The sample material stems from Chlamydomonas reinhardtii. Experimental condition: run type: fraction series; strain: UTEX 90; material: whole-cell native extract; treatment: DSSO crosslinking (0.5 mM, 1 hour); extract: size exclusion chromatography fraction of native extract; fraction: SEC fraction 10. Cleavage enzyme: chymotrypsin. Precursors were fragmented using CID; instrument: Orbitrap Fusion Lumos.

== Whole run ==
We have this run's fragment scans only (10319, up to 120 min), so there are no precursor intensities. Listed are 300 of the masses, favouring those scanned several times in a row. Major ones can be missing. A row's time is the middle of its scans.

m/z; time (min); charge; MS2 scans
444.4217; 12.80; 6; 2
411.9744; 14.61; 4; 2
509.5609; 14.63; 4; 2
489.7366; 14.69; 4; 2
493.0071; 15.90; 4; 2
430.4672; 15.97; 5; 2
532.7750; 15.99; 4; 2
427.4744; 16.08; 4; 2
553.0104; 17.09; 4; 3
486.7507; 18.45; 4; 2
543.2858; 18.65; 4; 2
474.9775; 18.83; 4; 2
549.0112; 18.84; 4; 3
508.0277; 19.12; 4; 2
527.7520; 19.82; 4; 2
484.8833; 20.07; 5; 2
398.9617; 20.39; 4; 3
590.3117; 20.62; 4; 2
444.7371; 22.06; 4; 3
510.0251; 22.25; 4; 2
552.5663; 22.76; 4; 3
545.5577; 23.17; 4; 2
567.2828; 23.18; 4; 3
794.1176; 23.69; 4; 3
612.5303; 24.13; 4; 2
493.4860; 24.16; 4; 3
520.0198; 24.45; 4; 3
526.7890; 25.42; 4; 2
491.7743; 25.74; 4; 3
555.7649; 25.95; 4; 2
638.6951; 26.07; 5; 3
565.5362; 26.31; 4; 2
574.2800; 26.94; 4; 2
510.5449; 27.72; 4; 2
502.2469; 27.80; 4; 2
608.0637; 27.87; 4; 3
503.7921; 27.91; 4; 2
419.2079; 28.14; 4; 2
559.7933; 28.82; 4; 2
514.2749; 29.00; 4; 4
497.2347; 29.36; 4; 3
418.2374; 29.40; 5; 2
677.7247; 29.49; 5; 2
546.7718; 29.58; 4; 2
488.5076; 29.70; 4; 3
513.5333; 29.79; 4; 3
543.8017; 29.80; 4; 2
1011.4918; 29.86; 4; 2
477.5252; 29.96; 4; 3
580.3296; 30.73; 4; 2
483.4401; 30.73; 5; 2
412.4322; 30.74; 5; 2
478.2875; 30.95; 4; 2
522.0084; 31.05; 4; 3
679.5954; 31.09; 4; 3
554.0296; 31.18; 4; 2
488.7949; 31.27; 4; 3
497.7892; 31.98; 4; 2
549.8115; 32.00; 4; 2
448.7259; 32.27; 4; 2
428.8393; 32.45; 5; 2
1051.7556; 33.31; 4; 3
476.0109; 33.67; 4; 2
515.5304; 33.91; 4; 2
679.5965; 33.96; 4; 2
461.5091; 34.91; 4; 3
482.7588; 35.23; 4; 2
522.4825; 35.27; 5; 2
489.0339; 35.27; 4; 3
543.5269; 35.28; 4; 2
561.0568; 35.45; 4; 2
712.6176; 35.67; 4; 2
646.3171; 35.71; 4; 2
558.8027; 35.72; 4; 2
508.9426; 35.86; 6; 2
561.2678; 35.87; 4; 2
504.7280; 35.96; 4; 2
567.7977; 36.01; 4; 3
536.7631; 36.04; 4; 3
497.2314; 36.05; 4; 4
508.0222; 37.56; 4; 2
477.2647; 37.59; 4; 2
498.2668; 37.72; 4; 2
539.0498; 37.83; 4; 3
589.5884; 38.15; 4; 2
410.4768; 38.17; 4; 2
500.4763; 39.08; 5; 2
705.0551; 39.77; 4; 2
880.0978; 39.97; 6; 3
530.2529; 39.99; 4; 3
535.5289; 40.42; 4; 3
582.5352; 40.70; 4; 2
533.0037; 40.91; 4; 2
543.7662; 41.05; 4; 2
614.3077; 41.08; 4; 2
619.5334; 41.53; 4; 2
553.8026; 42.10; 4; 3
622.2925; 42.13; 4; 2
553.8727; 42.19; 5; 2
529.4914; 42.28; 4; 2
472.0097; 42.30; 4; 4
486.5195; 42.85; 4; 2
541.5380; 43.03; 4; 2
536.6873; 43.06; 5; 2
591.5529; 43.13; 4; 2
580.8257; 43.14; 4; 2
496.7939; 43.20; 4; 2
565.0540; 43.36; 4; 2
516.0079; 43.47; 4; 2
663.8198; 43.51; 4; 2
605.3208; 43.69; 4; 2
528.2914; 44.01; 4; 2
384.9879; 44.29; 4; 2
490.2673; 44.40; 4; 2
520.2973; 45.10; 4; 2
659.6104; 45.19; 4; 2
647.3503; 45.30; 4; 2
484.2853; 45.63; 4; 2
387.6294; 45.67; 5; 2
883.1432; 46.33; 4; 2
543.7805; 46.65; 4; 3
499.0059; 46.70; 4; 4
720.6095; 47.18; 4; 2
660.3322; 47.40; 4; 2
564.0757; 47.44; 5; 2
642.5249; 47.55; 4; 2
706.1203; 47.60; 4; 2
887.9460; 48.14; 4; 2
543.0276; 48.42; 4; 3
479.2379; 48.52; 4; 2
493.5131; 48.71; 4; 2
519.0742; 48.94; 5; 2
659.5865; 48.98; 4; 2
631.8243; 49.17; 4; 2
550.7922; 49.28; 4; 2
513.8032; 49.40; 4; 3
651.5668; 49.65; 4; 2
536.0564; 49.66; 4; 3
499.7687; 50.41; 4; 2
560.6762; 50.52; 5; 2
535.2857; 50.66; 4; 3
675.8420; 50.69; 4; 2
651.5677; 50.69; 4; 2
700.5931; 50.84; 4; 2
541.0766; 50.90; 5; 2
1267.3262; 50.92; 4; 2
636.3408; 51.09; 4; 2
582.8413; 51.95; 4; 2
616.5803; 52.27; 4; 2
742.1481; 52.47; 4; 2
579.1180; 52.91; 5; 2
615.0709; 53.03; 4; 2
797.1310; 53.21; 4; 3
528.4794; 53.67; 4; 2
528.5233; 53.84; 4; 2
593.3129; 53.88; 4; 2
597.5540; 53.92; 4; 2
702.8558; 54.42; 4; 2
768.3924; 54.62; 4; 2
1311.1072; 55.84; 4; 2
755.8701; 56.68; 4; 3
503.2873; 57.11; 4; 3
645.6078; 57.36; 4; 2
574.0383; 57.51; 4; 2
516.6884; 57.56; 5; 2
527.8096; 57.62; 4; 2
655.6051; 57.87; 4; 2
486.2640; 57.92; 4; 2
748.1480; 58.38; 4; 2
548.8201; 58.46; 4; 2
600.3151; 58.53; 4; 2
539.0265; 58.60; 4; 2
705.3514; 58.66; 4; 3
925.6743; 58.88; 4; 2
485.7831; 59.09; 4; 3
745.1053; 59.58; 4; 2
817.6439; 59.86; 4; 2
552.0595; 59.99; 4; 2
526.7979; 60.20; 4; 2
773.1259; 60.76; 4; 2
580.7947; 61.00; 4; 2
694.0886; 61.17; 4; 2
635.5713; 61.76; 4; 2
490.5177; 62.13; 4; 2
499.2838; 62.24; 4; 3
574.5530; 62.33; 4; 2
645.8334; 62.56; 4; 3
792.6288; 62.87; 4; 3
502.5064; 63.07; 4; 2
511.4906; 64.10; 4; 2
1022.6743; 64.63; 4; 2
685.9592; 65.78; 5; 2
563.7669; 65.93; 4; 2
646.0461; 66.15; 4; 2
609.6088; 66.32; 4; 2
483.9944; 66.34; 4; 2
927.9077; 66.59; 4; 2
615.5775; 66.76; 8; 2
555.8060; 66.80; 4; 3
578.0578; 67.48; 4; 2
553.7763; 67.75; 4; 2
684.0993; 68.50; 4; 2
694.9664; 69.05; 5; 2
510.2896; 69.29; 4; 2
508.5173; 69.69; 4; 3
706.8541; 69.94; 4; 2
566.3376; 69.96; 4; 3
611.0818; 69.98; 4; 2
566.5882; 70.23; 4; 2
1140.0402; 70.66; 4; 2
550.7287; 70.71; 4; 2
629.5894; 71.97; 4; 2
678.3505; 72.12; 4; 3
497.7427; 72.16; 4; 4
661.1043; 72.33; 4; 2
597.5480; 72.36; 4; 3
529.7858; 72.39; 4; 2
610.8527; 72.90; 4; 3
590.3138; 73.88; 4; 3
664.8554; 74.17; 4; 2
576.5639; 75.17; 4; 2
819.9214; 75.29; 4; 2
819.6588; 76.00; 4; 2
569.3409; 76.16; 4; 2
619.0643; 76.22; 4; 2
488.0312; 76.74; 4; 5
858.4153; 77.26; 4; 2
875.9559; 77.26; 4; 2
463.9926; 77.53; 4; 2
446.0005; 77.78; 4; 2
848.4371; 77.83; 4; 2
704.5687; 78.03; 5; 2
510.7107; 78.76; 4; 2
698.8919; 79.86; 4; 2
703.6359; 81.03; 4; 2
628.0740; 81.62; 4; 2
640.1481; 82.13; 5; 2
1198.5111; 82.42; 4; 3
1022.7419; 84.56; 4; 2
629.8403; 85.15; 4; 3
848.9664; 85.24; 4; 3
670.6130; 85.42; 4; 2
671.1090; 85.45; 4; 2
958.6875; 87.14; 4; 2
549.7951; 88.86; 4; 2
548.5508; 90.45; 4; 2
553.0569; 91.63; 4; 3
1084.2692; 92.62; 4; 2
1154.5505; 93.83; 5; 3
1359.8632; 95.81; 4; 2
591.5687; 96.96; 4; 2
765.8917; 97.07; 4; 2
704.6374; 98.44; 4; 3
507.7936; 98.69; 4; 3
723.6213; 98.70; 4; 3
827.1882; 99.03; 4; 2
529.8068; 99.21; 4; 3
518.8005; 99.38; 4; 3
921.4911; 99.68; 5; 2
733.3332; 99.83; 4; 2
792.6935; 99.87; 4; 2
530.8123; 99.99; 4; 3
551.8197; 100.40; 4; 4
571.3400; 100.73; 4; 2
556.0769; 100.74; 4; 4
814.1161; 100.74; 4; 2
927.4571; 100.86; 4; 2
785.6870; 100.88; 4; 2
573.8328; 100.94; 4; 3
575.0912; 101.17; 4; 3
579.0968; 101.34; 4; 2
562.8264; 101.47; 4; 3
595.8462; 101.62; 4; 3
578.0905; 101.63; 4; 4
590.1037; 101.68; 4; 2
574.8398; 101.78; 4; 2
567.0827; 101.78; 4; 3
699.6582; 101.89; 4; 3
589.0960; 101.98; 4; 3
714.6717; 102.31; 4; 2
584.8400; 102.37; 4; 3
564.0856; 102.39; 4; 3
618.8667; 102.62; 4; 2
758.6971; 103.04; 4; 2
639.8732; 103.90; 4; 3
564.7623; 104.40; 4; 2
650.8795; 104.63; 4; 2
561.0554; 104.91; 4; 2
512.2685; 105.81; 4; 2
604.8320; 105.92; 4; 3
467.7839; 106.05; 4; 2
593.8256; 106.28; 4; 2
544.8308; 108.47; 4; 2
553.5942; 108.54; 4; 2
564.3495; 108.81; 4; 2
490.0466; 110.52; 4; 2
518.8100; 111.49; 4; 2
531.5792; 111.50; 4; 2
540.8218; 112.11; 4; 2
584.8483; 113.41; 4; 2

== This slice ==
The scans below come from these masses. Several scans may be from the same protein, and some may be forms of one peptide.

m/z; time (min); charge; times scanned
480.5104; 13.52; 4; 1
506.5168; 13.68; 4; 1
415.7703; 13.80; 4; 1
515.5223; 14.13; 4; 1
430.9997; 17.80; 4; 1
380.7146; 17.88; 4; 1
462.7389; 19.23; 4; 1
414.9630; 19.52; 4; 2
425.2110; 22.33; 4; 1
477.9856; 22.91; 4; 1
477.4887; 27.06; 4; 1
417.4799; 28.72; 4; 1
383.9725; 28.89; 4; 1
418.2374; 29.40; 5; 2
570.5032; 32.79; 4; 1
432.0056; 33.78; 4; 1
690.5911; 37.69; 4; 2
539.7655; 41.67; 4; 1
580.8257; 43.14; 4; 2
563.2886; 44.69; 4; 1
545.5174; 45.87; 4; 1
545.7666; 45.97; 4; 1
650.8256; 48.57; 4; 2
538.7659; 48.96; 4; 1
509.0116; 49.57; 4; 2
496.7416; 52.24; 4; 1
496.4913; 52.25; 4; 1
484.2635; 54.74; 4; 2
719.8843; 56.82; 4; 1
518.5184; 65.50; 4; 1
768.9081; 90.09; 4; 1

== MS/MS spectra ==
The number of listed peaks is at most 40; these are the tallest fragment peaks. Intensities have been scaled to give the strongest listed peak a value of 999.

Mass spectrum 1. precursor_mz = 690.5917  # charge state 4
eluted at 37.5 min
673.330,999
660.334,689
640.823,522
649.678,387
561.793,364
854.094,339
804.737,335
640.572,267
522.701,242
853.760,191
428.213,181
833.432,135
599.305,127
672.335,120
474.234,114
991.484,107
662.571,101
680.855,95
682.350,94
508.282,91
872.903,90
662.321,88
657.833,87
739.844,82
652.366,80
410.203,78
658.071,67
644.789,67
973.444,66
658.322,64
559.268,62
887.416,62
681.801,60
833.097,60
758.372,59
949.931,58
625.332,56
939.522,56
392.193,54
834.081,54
Proposed peptide: AEFPKLKGDEEQEQDNVERKQEL (strong, 90%)
Protein: DNA-directed RNA polymerase subunit (CHLRE_16g680900v5, A0A2K3CV27)
Peak assignments:
640.82  y21(4+) 13C
854.09  y21(3+) 13C
804.74  y20(3+)
640.57  y21(4+)
853.76  y21(3+)
508.28  y8(2+)
872.90  b15(2+)
973.44  y16(2+)
887.42  y14(2+)
758.37  y12(2+)

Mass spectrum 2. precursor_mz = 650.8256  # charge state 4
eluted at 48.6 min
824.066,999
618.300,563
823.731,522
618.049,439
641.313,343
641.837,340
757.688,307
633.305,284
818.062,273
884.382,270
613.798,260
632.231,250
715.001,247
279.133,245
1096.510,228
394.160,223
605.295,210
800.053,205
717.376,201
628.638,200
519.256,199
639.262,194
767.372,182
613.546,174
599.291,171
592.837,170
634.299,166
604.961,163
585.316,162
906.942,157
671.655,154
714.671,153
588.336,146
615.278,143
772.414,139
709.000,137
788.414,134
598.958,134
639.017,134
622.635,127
Proposed peptide: EADKAEAAEKARAEAEAAAEEQKAL (strong, 90%)
Protein: Flagellar radial spoke protein 3 (RSP3, P12759)
Peak assignments:
824.07  b24(3+) 13C
823.73  b24(3+)
715.00  b21(3+) 13C
605.30  b18(3+) 13C
800.05  b23(3+)
717.38  y6
628.64  b19(3+)
604.96  b18(3+)
906.94  b18(2+)
671.66  b20(3+)
714.67  b21(3+)
588.34  y5
788.41  y7

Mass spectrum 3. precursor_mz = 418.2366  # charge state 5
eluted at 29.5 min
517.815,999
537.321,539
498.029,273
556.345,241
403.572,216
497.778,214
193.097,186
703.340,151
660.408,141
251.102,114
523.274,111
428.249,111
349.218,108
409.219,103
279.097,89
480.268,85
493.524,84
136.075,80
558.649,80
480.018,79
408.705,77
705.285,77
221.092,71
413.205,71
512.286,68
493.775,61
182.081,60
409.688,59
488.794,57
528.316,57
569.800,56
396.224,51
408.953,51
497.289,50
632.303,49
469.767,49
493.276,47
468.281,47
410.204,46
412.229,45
Proposed peptide: VAKDPSGKPINVLEQHIKN (weak, 45%); another sequence or form (weak, 55%)
Protein: UDP-arabinopyranose mutase (EZY11, A2PZC2), if the peptide is right
Peak assignments:
558.65  y15(3+)
396.22  b4-18
497.29  b10(2+)
493.28  b5-18

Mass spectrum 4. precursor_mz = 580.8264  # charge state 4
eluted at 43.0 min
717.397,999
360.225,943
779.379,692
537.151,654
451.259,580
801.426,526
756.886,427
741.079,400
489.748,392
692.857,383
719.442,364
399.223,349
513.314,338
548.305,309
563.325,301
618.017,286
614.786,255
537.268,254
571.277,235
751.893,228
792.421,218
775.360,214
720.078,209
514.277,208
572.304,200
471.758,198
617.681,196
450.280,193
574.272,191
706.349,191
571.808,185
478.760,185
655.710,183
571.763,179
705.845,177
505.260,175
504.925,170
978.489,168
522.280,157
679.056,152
Proposed peptide: VADAISSLKERTGSSVPAIKKY (strong, 90%)
Protein: Uncharacterized protein (CHLRE_13g567450v5, A8HRZ0)
Peak assignments:
717.40  y20(3+)
360.23  y6(2+)
801.43  b16(2+)
741.08  y21(3+)
719.44  y6
618.02  y17(3+) 13C
751.89  b15(2+)
792.42  b16-18(2+)
617.68  y17(3+)
679.06  y19(3+)

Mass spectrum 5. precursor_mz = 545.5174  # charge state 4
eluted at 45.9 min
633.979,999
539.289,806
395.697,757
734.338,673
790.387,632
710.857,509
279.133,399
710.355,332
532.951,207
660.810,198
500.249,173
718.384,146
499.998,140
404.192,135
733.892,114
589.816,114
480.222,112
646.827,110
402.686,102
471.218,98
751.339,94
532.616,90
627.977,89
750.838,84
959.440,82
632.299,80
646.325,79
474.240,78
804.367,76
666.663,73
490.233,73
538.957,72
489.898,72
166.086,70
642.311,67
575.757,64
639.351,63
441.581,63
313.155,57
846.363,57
Proposed peptide: unassigned

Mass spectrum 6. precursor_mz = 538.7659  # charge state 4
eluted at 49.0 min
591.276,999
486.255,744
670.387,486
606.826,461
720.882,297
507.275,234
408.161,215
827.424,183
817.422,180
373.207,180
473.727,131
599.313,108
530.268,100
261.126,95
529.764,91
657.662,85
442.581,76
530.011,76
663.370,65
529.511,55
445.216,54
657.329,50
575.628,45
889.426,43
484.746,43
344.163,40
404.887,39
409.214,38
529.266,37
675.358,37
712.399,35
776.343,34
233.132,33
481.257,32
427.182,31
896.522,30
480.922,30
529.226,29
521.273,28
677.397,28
Proposed peptide: no reliable match

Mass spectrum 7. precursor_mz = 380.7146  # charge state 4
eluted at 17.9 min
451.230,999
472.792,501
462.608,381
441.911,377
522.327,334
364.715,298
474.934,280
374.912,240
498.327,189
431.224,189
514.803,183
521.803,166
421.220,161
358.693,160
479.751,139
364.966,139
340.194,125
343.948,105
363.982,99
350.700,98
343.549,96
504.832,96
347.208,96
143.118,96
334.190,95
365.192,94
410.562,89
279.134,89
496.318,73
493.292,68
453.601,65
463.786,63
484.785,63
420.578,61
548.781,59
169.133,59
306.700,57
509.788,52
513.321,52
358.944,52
Proposed peptide: none found

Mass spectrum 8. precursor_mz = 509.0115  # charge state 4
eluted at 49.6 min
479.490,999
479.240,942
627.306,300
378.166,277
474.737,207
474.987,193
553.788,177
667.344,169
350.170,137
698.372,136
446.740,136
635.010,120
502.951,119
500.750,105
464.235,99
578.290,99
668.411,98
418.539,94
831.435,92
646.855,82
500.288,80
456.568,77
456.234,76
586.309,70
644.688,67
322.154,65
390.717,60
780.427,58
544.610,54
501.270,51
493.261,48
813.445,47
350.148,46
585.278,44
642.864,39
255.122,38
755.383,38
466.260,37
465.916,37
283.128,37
Proposed peptide: KYFEVIM[+15.9949]VDPAHNAIRN (strong, 90%)
Protein: Ribosomal protein L15 (CHLRE_02g091100v5, A0A2K3E189)
Peak assignments:
627.31  y11(2+)
553.79  y10(2+)
667.34  b5
446.74  y8(2+)
464.24  b7(2+)
418.54  y11(3+)
456.57  y12(3+) 13C
456.23  y12(3+)
390.72  b6(2+)
780.43  b6

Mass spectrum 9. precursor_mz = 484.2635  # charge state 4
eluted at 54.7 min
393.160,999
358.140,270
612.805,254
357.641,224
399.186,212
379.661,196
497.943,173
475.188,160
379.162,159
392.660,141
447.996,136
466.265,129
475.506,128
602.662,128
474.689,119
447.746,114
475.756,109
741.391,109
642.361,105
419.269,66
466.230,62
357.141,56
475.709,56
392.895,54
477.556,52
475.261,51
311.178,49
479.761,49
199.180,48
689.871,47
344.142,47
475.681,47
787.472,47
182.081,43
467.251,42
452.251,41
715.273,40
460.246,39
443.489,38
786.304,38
Proposed peptide: GATNVLSDAEVREGIKKF (weak, 60%); another sequence or form (weak, 40%)
Protein: Glutaredoxin domain-containing protein (CHLRE_07g325600v5, A0A2K3DJC9), if the peptide is right
Peak assignments:
497.94  y13(3+)
602.66  y16(3+)
392.90  y10(3+)
479.76  precursor-18(4+)
689.87  y12(2+)
452.25  y16(4+)
460.25  y12(3+)

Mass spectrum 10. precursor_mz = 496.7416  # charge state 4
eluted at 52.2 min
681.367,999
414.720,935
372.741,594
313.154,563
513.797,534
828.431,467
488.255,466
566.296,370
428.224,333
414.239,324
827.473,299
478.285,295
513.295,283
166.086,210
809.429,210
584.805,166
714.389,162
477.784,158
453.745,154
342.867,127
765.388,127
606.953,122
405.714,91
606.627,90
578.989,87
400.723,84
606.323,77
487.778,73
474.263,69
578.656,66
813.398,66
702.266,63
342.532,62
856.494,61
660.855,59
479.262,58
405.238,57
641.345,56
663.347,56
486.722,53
Proposed peptide: HC[+57.0215]FQEIVKNEGM[+15.9949]KSLF isolated at M+1 (weak, 45%); another sequence or form (weak, 55%)
Protein: ADP,ATP carrier protein (ABT, P27080), if the peptide is right
Peak assignments:
166.09  y1
584.81  y10(2+)
606.63  b15(3+)
702.27  b5

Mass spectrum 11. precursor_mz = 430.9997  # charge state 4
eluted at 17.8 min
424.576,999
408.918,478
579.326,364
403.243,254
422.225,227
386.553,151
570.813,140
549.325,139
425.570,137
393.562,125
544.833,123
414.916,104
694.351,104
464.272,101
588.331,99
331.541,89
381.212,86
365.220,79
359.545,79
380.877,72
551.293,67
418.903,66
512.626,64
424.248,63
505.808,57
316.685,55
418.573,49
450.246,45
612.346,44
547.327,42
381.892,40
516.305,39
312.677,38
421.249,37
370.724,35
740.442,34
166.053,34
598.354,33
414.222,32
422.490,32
Proposed peptide: no peptide assigned

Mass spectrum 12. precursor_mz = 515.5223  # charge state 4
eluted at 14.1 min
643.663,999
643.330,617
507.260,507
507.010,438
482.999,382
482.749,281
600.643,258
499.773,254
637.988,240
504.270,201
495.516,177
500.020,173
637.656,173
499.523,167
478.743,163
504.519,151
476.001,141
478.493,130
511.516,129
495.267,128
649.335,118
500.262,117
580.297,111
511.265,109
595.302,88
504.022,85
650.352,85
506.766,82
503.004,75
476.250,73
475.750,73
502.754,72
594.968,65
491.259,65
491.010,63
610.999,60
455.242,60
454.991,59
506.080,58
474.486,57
Proposed peptide: no reliable match

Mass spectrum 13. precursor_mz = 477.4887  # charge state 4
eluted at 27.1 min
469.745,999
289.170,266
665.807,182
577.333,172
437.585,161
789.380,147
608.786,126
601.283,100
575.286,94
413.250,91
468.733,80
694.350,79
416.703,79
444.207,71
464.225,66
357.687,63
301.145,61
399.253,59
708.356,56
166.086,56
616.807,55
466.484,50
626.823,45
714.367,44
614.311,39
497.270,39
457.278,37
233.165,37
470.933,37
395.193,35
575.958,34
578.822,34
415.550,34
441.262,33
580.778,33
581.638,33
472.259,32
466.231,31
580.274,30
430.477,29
Proposed peptide: KFKDGYM[+15.9949]VSSGNPAKVY (strong, 85%); another sequence or form (very weak, 15%)
Protein: 40S ribosomal protein S3 (CHLRE_02g102250v5, A0A2K3E2C7)
Peak assignments:
289.17  y5(2+)
665.81  b12(2+)
577.33  y5
608.79  b11(2+)
444.21  b12(3+)
575.96  b16(3+)
580.78  b10(2+) 13C
580.27  b10(2+)

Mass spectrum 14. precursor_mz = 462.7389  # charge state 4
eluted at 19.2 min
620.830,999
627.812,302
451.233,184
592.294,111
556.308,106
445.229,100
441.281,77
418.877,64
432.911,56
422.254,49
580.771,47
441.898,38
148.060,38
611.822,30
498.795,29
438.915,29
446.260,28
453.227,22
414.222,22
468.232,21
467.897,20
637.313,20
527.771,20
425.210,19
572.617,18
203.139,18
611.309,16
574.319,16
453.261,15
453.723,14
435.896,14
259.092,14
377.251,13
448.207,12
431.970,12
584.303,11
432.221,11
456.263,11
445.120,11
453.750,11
Proposed peptide: AERQAKM[+15.9949]EAELQGKEL isolated at M+1 (strong, 85%); another sequence or form (very weak, 15%)
Protein: Flagellar radial spoke protein 3 (RSP3, P12759)
Peak assignments:
556.31  y5-18
580.77  b10(2+)
446.26  y4
468.23  b12(3+) 13C
467.90  b12(3+)
637.31  b11(2+)
425.21  b11(3+)
572.62  b15(3+)
574.32  y5

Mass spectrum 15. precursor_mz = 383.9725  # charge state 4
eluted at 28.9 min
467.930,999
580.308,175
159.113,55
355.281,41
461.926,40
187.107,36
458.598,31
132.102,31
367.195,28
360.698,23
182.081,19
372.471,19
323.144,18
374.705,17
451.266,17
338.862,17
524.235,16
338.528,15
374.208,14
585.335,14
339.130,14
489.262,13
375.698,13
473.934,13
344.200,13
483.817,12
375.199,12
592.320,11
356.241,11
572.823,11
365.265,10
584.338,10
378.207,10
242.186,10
Proposed peptide: LM[+15.9949]DKIKVDGKTGVL (weak, 45%); another sequence or form (weak, 55%)
Protein: Large ribosomal subunit protein eL22 (CHLRE_07g357850v5, A8JI94), if the peptide is right
Peak assignments:
467.93  b13(3+)
132.10  y1
473.93  y13(3+)
572.82  b10(2+)
242.19  KI internal

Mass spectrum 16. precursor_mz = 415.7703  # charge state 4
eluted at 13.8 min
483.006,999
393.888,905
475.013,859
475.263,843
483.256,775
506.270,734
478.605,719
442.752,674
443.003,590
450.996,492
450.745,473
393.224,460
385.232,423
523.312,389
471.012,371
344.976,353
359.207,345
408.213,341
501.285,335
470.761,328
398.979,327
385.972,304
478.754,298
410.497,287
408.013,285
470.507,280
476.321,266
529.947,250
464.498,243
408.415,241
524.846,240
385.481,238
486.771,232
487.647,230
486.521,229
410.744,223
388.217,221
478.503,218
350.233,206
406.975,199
Proposed peptide: AKAKAAAPPAKKPIGKL (weak, 60%); another sequence or form (weak, 40%)
Protein: SAM-dependent MTase RsmB/NOP-type domain-containing protein (CHLRE_06g273413v5, A0A2K3DNJ8), if the peptide is right
Peak assignments:
476.32  y9(2+)
524.85  y10(2+)
487.65  y15(3+)
350.23  y10(3+)

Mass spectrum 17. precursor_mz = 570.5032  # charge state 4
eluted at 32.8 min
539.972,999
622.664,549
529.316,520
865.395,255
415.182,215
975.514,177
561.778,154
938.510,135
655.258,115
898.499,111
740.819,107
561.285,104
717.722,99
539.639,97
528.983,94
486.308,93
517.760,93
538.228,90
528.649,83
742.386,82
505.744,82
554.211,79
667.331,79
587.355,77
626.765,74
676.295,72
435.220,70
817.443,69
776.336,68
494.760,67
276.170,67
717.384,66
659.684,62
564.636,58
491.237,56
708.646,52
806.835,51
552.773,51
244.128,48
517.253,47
Proposed peptide: REFPHPDEEDVEAAESREH (strong, 90%)
Protein: DnaJ homolog subfamily C member 2 (CHLRE_01g003376v5, Q6JX09)
Peak assignments:
740.82  b12(2+)
538.23  y14(3+)
667.33  b5
626.77  b10(2+)
676.30  b11(2+)
776.34  b13(2+)
708.65  b18(3+)
806.84  y14(2+)

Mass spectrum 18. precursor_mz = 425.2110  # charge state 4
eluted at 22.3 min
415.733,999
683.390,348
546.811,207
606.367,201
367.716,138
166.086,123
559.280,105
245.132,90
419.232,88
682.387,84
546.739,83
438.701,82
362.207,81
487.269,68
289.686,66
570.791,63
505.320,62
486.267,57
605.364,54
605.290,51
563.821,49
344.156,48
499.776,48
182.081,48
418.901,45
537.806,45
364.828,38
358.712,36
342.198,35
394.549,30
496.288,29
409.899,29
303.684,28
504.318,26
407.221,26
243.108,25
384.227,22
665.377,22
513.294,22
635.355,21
Proposed peptide: LEHLISEGSQDPHVH (weak, 55%); another sequence or form (weak, 45%)
Protein: Clathrin heavy chain (CHLRE_02g101400v5, A0A2K3E2B8), if the peptide is right
Peak assignments:
245.13  y4(2+)
546.74  y10(2+)
438.70  y8(2+)
605.29  b11(2+)
364.83  y10(3+)
303.68  b5(2+)

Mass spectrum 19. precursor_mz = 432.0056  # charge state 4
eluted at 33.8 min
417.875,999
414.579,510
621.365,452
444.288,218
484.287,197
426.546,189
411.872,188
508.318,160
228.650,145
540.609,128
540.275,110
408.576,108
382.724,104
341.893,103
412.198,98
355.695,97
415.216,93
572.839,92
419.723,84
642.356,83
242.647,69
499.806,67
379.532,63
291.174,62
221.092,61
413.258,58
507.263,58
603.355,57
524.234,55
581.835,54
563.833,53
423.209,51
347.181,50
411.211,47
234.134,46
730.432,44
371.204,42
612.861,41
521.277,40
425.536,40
Proposed peptide: GKGQLPEQPVVVKAKF (strong, 90%)
Protein: Large ribosomal subunit protein uL15/eL18 domain-containing protein (CHLRE_02g115200v5, A8I2T0)
Peak assignments:
414.58  y11(3+)
621.37  y11(2+)
444.29  y8(2+)
484.29  b5
508.32  y9(2+)
355.70  b7(2+)
572.84  y10(2+)
419.72  b8(2+)
242.65  b5(2+)
499.81  y9-17(2+)
291.17  b6(2+)
563.83  y10-18(2+)
347.18  b7-17(2+)
411.21  b8-17(2+)
234.13  b5-17(2+)
371.20  b4

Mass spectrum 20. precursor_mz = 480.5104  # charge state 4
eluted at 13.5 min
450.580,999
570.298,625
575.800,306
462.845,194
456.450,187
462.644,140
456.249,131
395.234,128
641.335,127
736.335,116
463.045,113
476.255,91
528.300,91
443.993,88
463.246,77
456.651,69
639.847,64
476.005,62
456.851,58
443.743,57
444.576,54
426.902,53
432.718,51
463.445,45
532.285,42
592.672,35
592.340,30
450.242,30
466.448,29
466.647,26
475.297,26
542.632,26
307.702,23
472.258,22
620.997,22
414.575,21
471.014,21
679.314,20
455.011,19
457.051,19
Proposed peptide: RLANDAKSAKKGGGDRQF (very strong, 99%)
Protein: ADP,ATP carrier protein (ABT, P27080)
Peak assignments:
450.58  y13(3+)
570.30  b5
575.80  y11(2+)
395.23  b11(3+)
641.34  b6
736.34  y7
476.26  precursor-17(4+)
528.30  b10(2+)
639.85  y12(2+)
476.01  precursor-18(4+)
426.90  y12(3+)
432.72  y8(2+)
532.29  y10(2+)
450.24  y3
542.63  b16(3+)
679.31  y6

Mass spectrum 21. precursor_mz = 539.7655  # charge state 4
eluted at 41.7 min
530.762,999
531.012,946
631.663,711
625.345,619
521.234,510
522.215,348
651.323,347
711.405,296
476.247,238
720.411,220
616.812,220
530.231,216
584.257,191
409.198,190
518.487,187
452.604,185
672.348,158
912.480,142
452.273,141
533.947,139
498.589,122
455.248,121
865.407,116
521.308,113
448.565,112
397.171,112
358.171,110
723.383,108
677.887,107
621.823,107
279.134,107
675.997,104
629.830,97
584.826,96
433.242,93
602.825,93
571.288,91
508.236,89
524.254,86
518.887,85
Proposed peptide: DTRGKAGSDALAVTTQGAHGGW (weak, 60%); another sequence or form (weak, 40%)
Protein: Ribosome biogenesis protein WDR12 homolog (CHLREDRAFT_128420, A8IR43), if the peptide is right
Peak assignments:
651.32  b21(3+)
584.26  y6
672.35  b14(2+)
448.57  b14(3+)
621.82  b13(2+)

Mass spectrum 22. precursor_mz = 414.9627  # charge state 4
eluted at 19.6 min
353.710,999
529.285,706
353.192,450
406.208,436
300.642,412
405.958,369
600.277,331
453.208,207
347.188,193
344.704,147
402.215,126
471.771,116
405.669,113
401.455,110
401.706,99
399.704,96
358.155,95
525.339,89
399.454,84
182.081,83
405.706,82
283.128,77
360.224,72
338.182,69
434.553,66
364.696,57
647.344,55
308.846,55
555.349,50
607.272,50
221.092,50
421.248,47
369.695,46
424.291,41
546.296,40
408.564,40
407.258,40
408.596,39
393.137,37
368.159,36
Proposed peptide: AKQAAKAATTDFDRY (strong, 90%)
Protein: Large ribosomal subunit protein eL14 domain-containing protein (CHLRE_17g701200v5, A8IQE3)
Peak assignments:
529.29  b11(2+)
353.19  b11(3+)
300.64  y4(2+)
600.28  y4
453.21  y3
402.22  b12(3+)
471.77  b10(2+)
358.16  y5(2+)
182.08  y1
338.18  y2
421.25  b9(2+)

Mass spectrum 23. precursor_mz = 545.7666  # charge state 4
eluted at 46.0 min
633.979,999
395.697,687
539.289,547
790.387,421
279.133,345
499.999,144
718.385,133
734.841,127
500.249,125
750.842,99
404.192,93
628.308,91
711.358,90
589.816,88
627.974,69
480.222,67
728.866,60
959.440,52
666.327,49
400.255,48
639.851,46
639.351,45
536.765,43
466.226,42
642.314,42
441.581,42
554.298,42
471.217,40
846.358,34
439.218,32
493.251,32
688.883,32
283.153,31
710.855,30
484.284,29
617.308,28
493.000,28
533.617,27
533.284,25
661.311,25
Proposed peptide: C[+57.0215]TKVIC[+57.0215]DHLGVGC[+57.0215]KTGLPY isolated at M+2 (very weak, 35%); another sequence or form (moderate, 65%)
Protein: UDP-arabinopyranose mutase (EZY11, A2PZC2), if the peptide is right
Peak assignments:
633.98  b17(3+)
279.13  y2
750.84  b13(2+)
666.33  b18(3+)
400.26  KTGL internal
642.31  b11(2+)
439.22  y8-18(2+)

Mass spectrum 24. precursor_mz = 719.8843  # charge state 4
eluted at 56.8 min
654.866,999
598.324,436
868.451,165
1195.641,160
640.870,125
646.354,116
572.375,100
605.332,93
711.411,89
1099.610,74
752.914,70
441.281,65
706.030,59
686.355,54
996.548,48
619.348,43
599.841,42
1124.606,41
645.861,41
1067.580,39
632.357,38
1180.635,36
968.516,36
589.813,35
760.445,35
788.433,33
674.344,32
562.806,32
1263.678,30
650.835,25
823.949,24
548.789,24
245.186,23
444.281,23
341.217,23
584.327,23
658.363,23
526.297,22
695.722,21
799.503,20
Proposed peptide: GRPAPAPIPEDGAAAPPADGLGAADPVRRL isolated at M+1 (weak, 60%); another sequence or form (weak, 40%)
Protein: Protein kinase domain-containing protein (CHLRE_17g717100v5, A0A2K3CQ32), if the peptide is right
Peak assignments:
752.91  y15(2+)
706.03  y22(3+)
686.36  b15(2+)
760.45  b8
788.43  y16(2+)
650.84  b14(2+)
823.95  y17(2+)

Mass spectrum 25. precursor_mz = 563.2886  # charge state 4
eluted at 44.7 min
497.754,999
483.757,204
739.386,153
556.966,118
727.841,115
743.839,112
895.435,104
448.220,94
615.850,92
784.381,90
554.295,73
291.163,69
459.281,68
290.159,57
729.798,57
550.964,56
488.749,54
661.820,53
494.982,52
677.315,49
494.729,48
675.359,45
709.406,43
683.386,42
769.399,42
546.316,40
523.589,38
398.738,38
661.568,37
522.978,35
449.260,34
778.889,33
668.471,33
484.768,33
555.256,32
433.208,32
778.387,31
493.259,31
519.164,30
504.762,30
Proposed peptide: RALDVQITDAANESKDNVKY (weak, 60%); another sequence or form (weak, 40%)
Protein: a variant or close relative of Dynein gamma chain, flagellar outer arm (ODA2, Q39575), if the peptide is right
Peak assignments:
727.84  y13(2+)
784.38  y14(2+)
677.32  y12(2+)
683.39  b6
398.74  b7(2+)
449.26  b8(2+)

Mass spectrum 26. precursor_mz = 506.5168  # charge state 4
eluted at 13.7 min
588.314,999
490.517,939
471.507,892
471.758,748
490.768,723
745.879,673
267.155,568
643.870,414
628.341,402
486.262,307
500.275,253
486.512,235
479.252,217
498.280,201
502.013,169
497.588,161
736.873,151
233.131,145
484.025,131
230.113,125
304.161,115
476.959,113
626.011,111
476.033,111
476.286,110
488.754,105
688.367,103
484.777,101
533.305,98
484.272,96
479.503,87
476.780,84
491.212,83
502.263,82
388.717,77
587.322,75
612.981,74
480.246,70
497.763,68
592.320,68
Proposed peptide: M[+15.9949]ISEKSAGVKAEKDTKER (moderate, 75%); another sequence or form (very weak, 25%)
Protein: Uncharacterized protein (CHLRE_13g568900v5, A8HS59), if the peptide is right
Peak assignments:
588.31  y16(3+)
490.52  precursor-64(4+)
490.77  precursor-64(4+) 13C
745.88  b14(2+)
267.16  y4(2+)
502.01  precursor-18(4+)
497.59  b14(3+)
736.87  b14-18(2+)
233.13  a2
304.16  y2
626.01  y17(3+)
488.75  y8(2+)
688.37  b13(2+)
533.31  y4
502.26  precursor-17(4+)
388.72  y6(2+)
480.25  y8-17(2+)

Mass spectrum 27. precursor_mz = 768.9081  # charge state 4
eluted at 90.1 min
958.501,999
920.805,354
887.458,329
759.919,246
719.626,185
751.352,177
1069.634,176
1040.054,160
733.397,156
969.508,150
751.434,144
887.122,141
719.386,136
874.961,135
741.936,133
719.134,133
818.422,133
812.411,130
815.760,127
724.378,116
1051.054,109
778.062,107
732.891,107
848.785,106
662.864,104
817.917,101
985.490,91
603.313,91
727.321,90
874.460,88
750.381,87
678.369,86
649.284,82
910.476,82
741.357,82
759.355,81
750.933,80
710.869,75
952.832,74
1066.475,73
Proposed peptide: VVITDVIDQN[+0.9840]RALVDFPEQERRVVNF (very weak, 25%); VVITDVIDQNRALVDFPEQERRVVNF isolated at M+1 (very weak, 20%); VVITDVIDQ[+0.9840]NRALVDFPEQERRVVNF (very weak, 10%); another sequence or form (weak, 45%)
Protein: Large ribosomal subunit protein eL14 domain-containing protein (CHLRE_17g701200v5, A8IQE3), if the peptide is right
Peak assignments (best match):
887.46  y22(3+)
874.96  y14(2+) 13C
818.42  b15-17(2+)
817.92  y13(2+)
874.46  y14(2+)
710.87  y11(2+)

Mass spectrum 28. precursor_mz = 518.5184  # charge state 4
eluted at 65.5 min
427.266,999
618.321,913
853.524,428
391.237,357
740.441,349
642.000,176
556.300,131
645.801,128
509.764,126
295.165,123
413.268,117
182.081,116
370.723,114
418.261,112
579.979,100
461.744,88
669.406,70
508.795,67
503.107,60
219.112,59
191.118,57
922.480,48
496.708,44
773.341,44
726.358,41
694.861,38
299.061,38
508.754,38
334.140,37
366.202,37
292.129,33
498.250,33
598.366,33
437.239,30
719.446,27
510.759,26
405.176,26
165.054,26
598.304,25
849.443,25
Proposed peptide: FADALTAEAERDSRIVAVH (strong, 85%); another sequence or form (very weak, 15%)
Protein: 1-deoxy-D-xylulose-5-phosphate synthase (dxs, O81954)
Peak assignments:
618.32  y17(3+)
391.24  y7(2+)
642.00  y18(3+)
556.30  y15(3+)
645.80  b12(2+)
579.98  y16(3+)
219.11  b2
191.12  a2
334.14  b3
405.18  b4

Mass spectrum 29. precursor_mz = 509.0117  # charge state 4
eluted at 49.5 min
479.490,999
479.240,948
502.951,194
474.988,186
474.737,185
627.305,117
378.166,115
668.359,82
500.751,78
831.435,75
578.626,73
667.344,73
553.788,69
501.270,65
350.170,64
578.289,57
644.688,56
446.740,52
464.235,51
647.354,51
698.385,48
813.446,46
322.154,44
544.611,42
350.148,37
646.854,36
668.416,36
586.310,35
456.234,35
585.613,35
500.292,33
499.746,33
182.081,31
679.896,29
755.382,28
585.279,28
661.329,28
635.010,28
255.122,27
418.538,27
Same precursor as scan 8 and at about the same time. Recurring here: that scan's b5, b7(2+), y8(2+), y10(2+), y11(2+), y11(3+) and y12(3+).
Proposed peptide: KYFEVIM[+15.9949]VDPAHNAIRN (weak, 60%); another sequence or form (weak, 40%)
Protein: Ribosomal protein L15 (CHLRE_02g091100v5, A0A2K3E189), if the peptide is right
Peak assignments:
627.31  y11(2+)
667.34  b5
553.79  y10(2+)
446.74  y8(2+)
464.24  b7(2+)
456.23  y12(3+)
418.54  y11(3+)

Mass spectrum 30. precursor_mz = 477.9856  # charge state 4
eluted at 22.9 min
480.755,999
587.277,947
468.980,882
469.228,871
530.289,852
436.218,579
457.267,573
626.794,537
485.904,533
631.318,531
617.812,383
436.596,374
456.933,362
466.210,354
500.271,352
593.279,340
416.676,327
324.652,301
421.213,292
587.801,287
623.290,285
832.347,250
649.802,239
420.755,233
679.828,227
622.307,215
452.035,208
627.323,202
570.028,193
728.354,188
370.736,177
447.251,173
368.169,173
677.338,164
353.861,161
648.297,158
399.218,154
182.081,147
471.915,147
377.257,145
Proposed peptide: KGSYPDSDVC[+57.0215]KNNRGVL (strong, 90%)
Protein: Uncharacterized protein (CHLRE_07g321400v5, A0A2K3DJ22)
Peak assignments:
480.76  y8(2+)
530.29  y9(2+)
436.22  b4
631.32  y11(2+)
466.21  b9-18(2+)
593.28  b16(3+)
416.68  b8-18(2+)
324.65  b6(2+)
421.21  y11(3+)
587.80  y10(2+)
832.35  b8-18
679.83  y12-18(2+)
622.31  y11-18(2+)
728.35  y13-18(2+)
368.17  b7(2+)
353.86  y9(3+)
648.30  b6

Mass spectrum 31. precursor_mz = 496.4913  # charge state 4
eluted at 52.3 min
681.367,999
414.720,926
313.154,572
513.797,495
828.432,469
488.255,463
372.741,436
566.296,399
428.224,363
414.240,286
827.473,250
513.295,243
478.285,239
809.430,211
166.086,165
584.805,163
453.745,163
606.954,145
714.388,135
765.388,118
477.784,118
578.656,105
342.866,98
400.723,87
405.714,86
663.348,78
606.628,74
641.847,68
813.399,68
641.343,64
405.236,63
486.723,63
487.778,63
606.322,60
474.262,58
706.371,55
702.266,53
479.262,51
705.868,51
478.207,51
Proposed peptide: HC[+57.0215]FQEIVKNEGM[+15.9949]KSLF (weak, 55%); another sequence or form (weak, 45%)
Protein: ADP,ATP carrier protein (ABT, P27080), if the peptide is right
Peak assignments:
166.09  y1
584.81  y10(2+)
606.63  b15(3+)
706.37  y12(2+) 13C
702.27  b5
705.87  y12(2+)

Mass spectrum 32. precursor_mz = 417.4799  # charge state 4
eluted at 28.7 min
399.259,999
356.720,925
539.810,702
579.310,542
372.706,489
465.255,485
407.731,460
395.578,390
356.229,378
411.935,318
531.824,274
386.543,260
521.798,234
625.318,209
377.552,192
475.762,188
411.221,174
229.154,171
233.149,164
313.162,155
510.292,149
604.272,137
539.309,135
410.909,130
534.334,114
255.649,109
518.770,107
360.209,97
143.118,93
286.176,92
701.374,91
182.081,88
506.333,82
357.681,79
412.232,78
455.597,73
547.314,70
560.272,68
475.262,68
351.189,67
Proposed peptide: AAKDKSSAAVIDVTKY (strong, 90%)
Protein: Large ribosomal subunit protein uL15/eL18 domain-containing protein (CHLRE_02g115200v5, A8I2T0)
Peak assignments:
579.31  b12(2+)
465.26  b10(2+)
386.54  b12(3+)
521.80  b11(2+)
625.32  y5
411.22  y3
313.16  y5(2+)
510.29  y4
255.65  y4(2+)
182.08  y1

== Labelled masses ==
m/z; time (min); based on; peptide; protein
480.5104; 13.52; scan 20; RLANDAKSAKKGGGDRQF; ABT
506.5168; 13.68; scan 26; M[+15.9949]ISEKSAGVKAEKDTKER (uncertain); Uncharacterized protein (A8HS59), if the peptide is right
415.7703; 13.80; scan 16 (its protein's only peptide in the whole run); AKAKAAAPPAKKPIGKL (uncertain); SAM-dependent MTase RsmB/NOP-type domain-containing protein (A0A2K3DNJ8), if the peptide is right (rests on one peptide)
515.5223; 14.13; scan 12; unknown; -
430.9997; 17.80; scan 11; unknown; -
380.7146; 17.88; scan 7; unknown; -
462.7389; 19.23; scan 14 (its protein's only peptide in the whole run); AERQAKM[+15.9949]EAELQGKEL isolated at M+1; RSP3 (rests on one peptide)
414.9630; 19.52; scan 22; AKQAAKAATTDFDRY; Large ribosomal subunit protein eL14 domain-containing protein (A8IQE3)
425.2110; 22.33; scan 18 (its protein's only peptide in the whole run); LEHLISEGSQDPHVH (uncertain); Clathrin heavy chain (A0A2K3E2B8), if the peptide is right (rests on one peptide)
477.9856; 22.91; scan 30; KGSYPDSDVC[+57.0215]KNNRGVL; Uncharacterized protein (A0A2K3DJ22)
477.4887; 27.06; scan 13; KFKDGYM[+15.9949]VSSGNPAKVY; 40S ribosomal protein S3 (A0A2K3E2C7)
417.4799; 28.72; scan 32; AAKDKSSAAVIDVTKY; Large ribosomal subunit protein uL15/eL18 domain-containing protein (A8I2T0)
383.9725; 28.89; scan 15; LM[+15.9949]DKIKVDGKTGVL (only a guess); Large ribosomal subunit protein eL22 (A8JI94), if the peptide is right
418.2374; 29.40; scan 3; VAKDPSGKPINVLEQHIKN (only a guess); EZY11, if the peptide is right
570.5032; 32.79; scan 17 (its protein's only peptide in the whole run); REFPHPDEEDVEAAESREH; DnaJ homolog subfamily C member 2 (Q6JX09) (rests on one peptide)
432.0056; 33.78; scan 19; GKGQLPEQPVVVKAKF; Large ribosomal subunit protein uL15/eL18 domain-containing protein (A8I2T0)
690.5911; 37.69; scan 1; AEFPKLKGDEEQEQDNVERKQEL; DNA-directed RNA polymerase subunit (A0A2K3CV27)
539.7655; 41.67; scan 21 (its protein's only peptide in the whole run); DTRGKAGSDALAVTTQGAHGGW (uncertain); CHLREDRAFT_128420, if the peptide is right (rests on one peptide)
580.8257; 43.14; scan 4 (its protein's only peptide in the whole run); VADAISSLKERTGSSVPAIKKY; Uncharacterized protein (A8HRZ0) (rests on one peptide)
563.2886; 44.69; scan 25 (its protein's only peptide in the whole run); RALDVQITDAANESKDNVKY (uncertain); a variant or close relative of ODA2, if the peptide is right (rests on one peptide)
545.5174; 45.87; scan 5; unknown; -
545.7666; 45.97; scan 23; C[+57.0215]TKVIC[+57.0215]DHLGVGC[+57.0215]KTGLPY isolated at M+2 (only a guess); EZY11, if the peptide is right
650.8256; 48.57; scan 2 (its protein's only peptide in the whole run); EADKAEAAEKARAEAEAAAEEQKAL; RSP3 (rests on one peptide)
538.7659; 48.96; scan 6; unknown; -
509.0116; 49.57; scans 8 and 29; KYFEVIM[+15.9949]VDPAHNAIRN; Ribosomal protein L15 (A0A2K3E189)
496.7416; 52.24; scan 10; HC[+57.0215]FQEIVKNEGM[+15.9949]KSLF isolated at M+1 (only a guess); ABT, if the peptide is right
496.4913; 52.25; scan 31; HC[+57.0215]FQEIVKNEGM[+15.9949]KSLF (uncertain); ABT, if the peptide is right
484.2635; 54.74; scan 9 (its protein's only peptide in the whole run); GATNVLSDAEVREGIKKF (uncertain); Glutaredoxin domain-containing protein (A0A2K3DJC9), if the peptide is right (rests on one peptide)
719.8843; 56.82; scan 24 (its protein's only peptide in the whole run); GRPAPAPIPEDGAAAPPADGLGAADPVRRL isolated at M+1 (uncertain); Protein kinase domain-containing protein (A0A2K3CQ32), if the peptide is right (rests on one peptide)
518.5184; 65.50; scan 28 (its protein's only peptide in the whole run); FADALTAEAERDSRIVAVH; dxs (rests on one peptide)
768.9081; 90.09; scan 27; VVITDVIDQN[+0.9840]RALVDFPEQERRVVNF (only a guess); Large ribosomal subunit protein eL14 domain-containing protein (A8IQE3), if the peptide is right

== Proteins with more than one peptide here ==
- Scans 2 and 14: 2 peptides of Flagellar radial spoke protein 3 (RSP3, P12759). These scans cover residues 333-348 and 392-416 of its 516 residues.
- Scans 19 and 32: 2 peptides of Large ribosomal subunit protein uL15/eL18 domain-containing protein (CHLRE_02g115200v5, A8I2T0). These scans cover residues 90-105 and 112-127 of its 147 residues.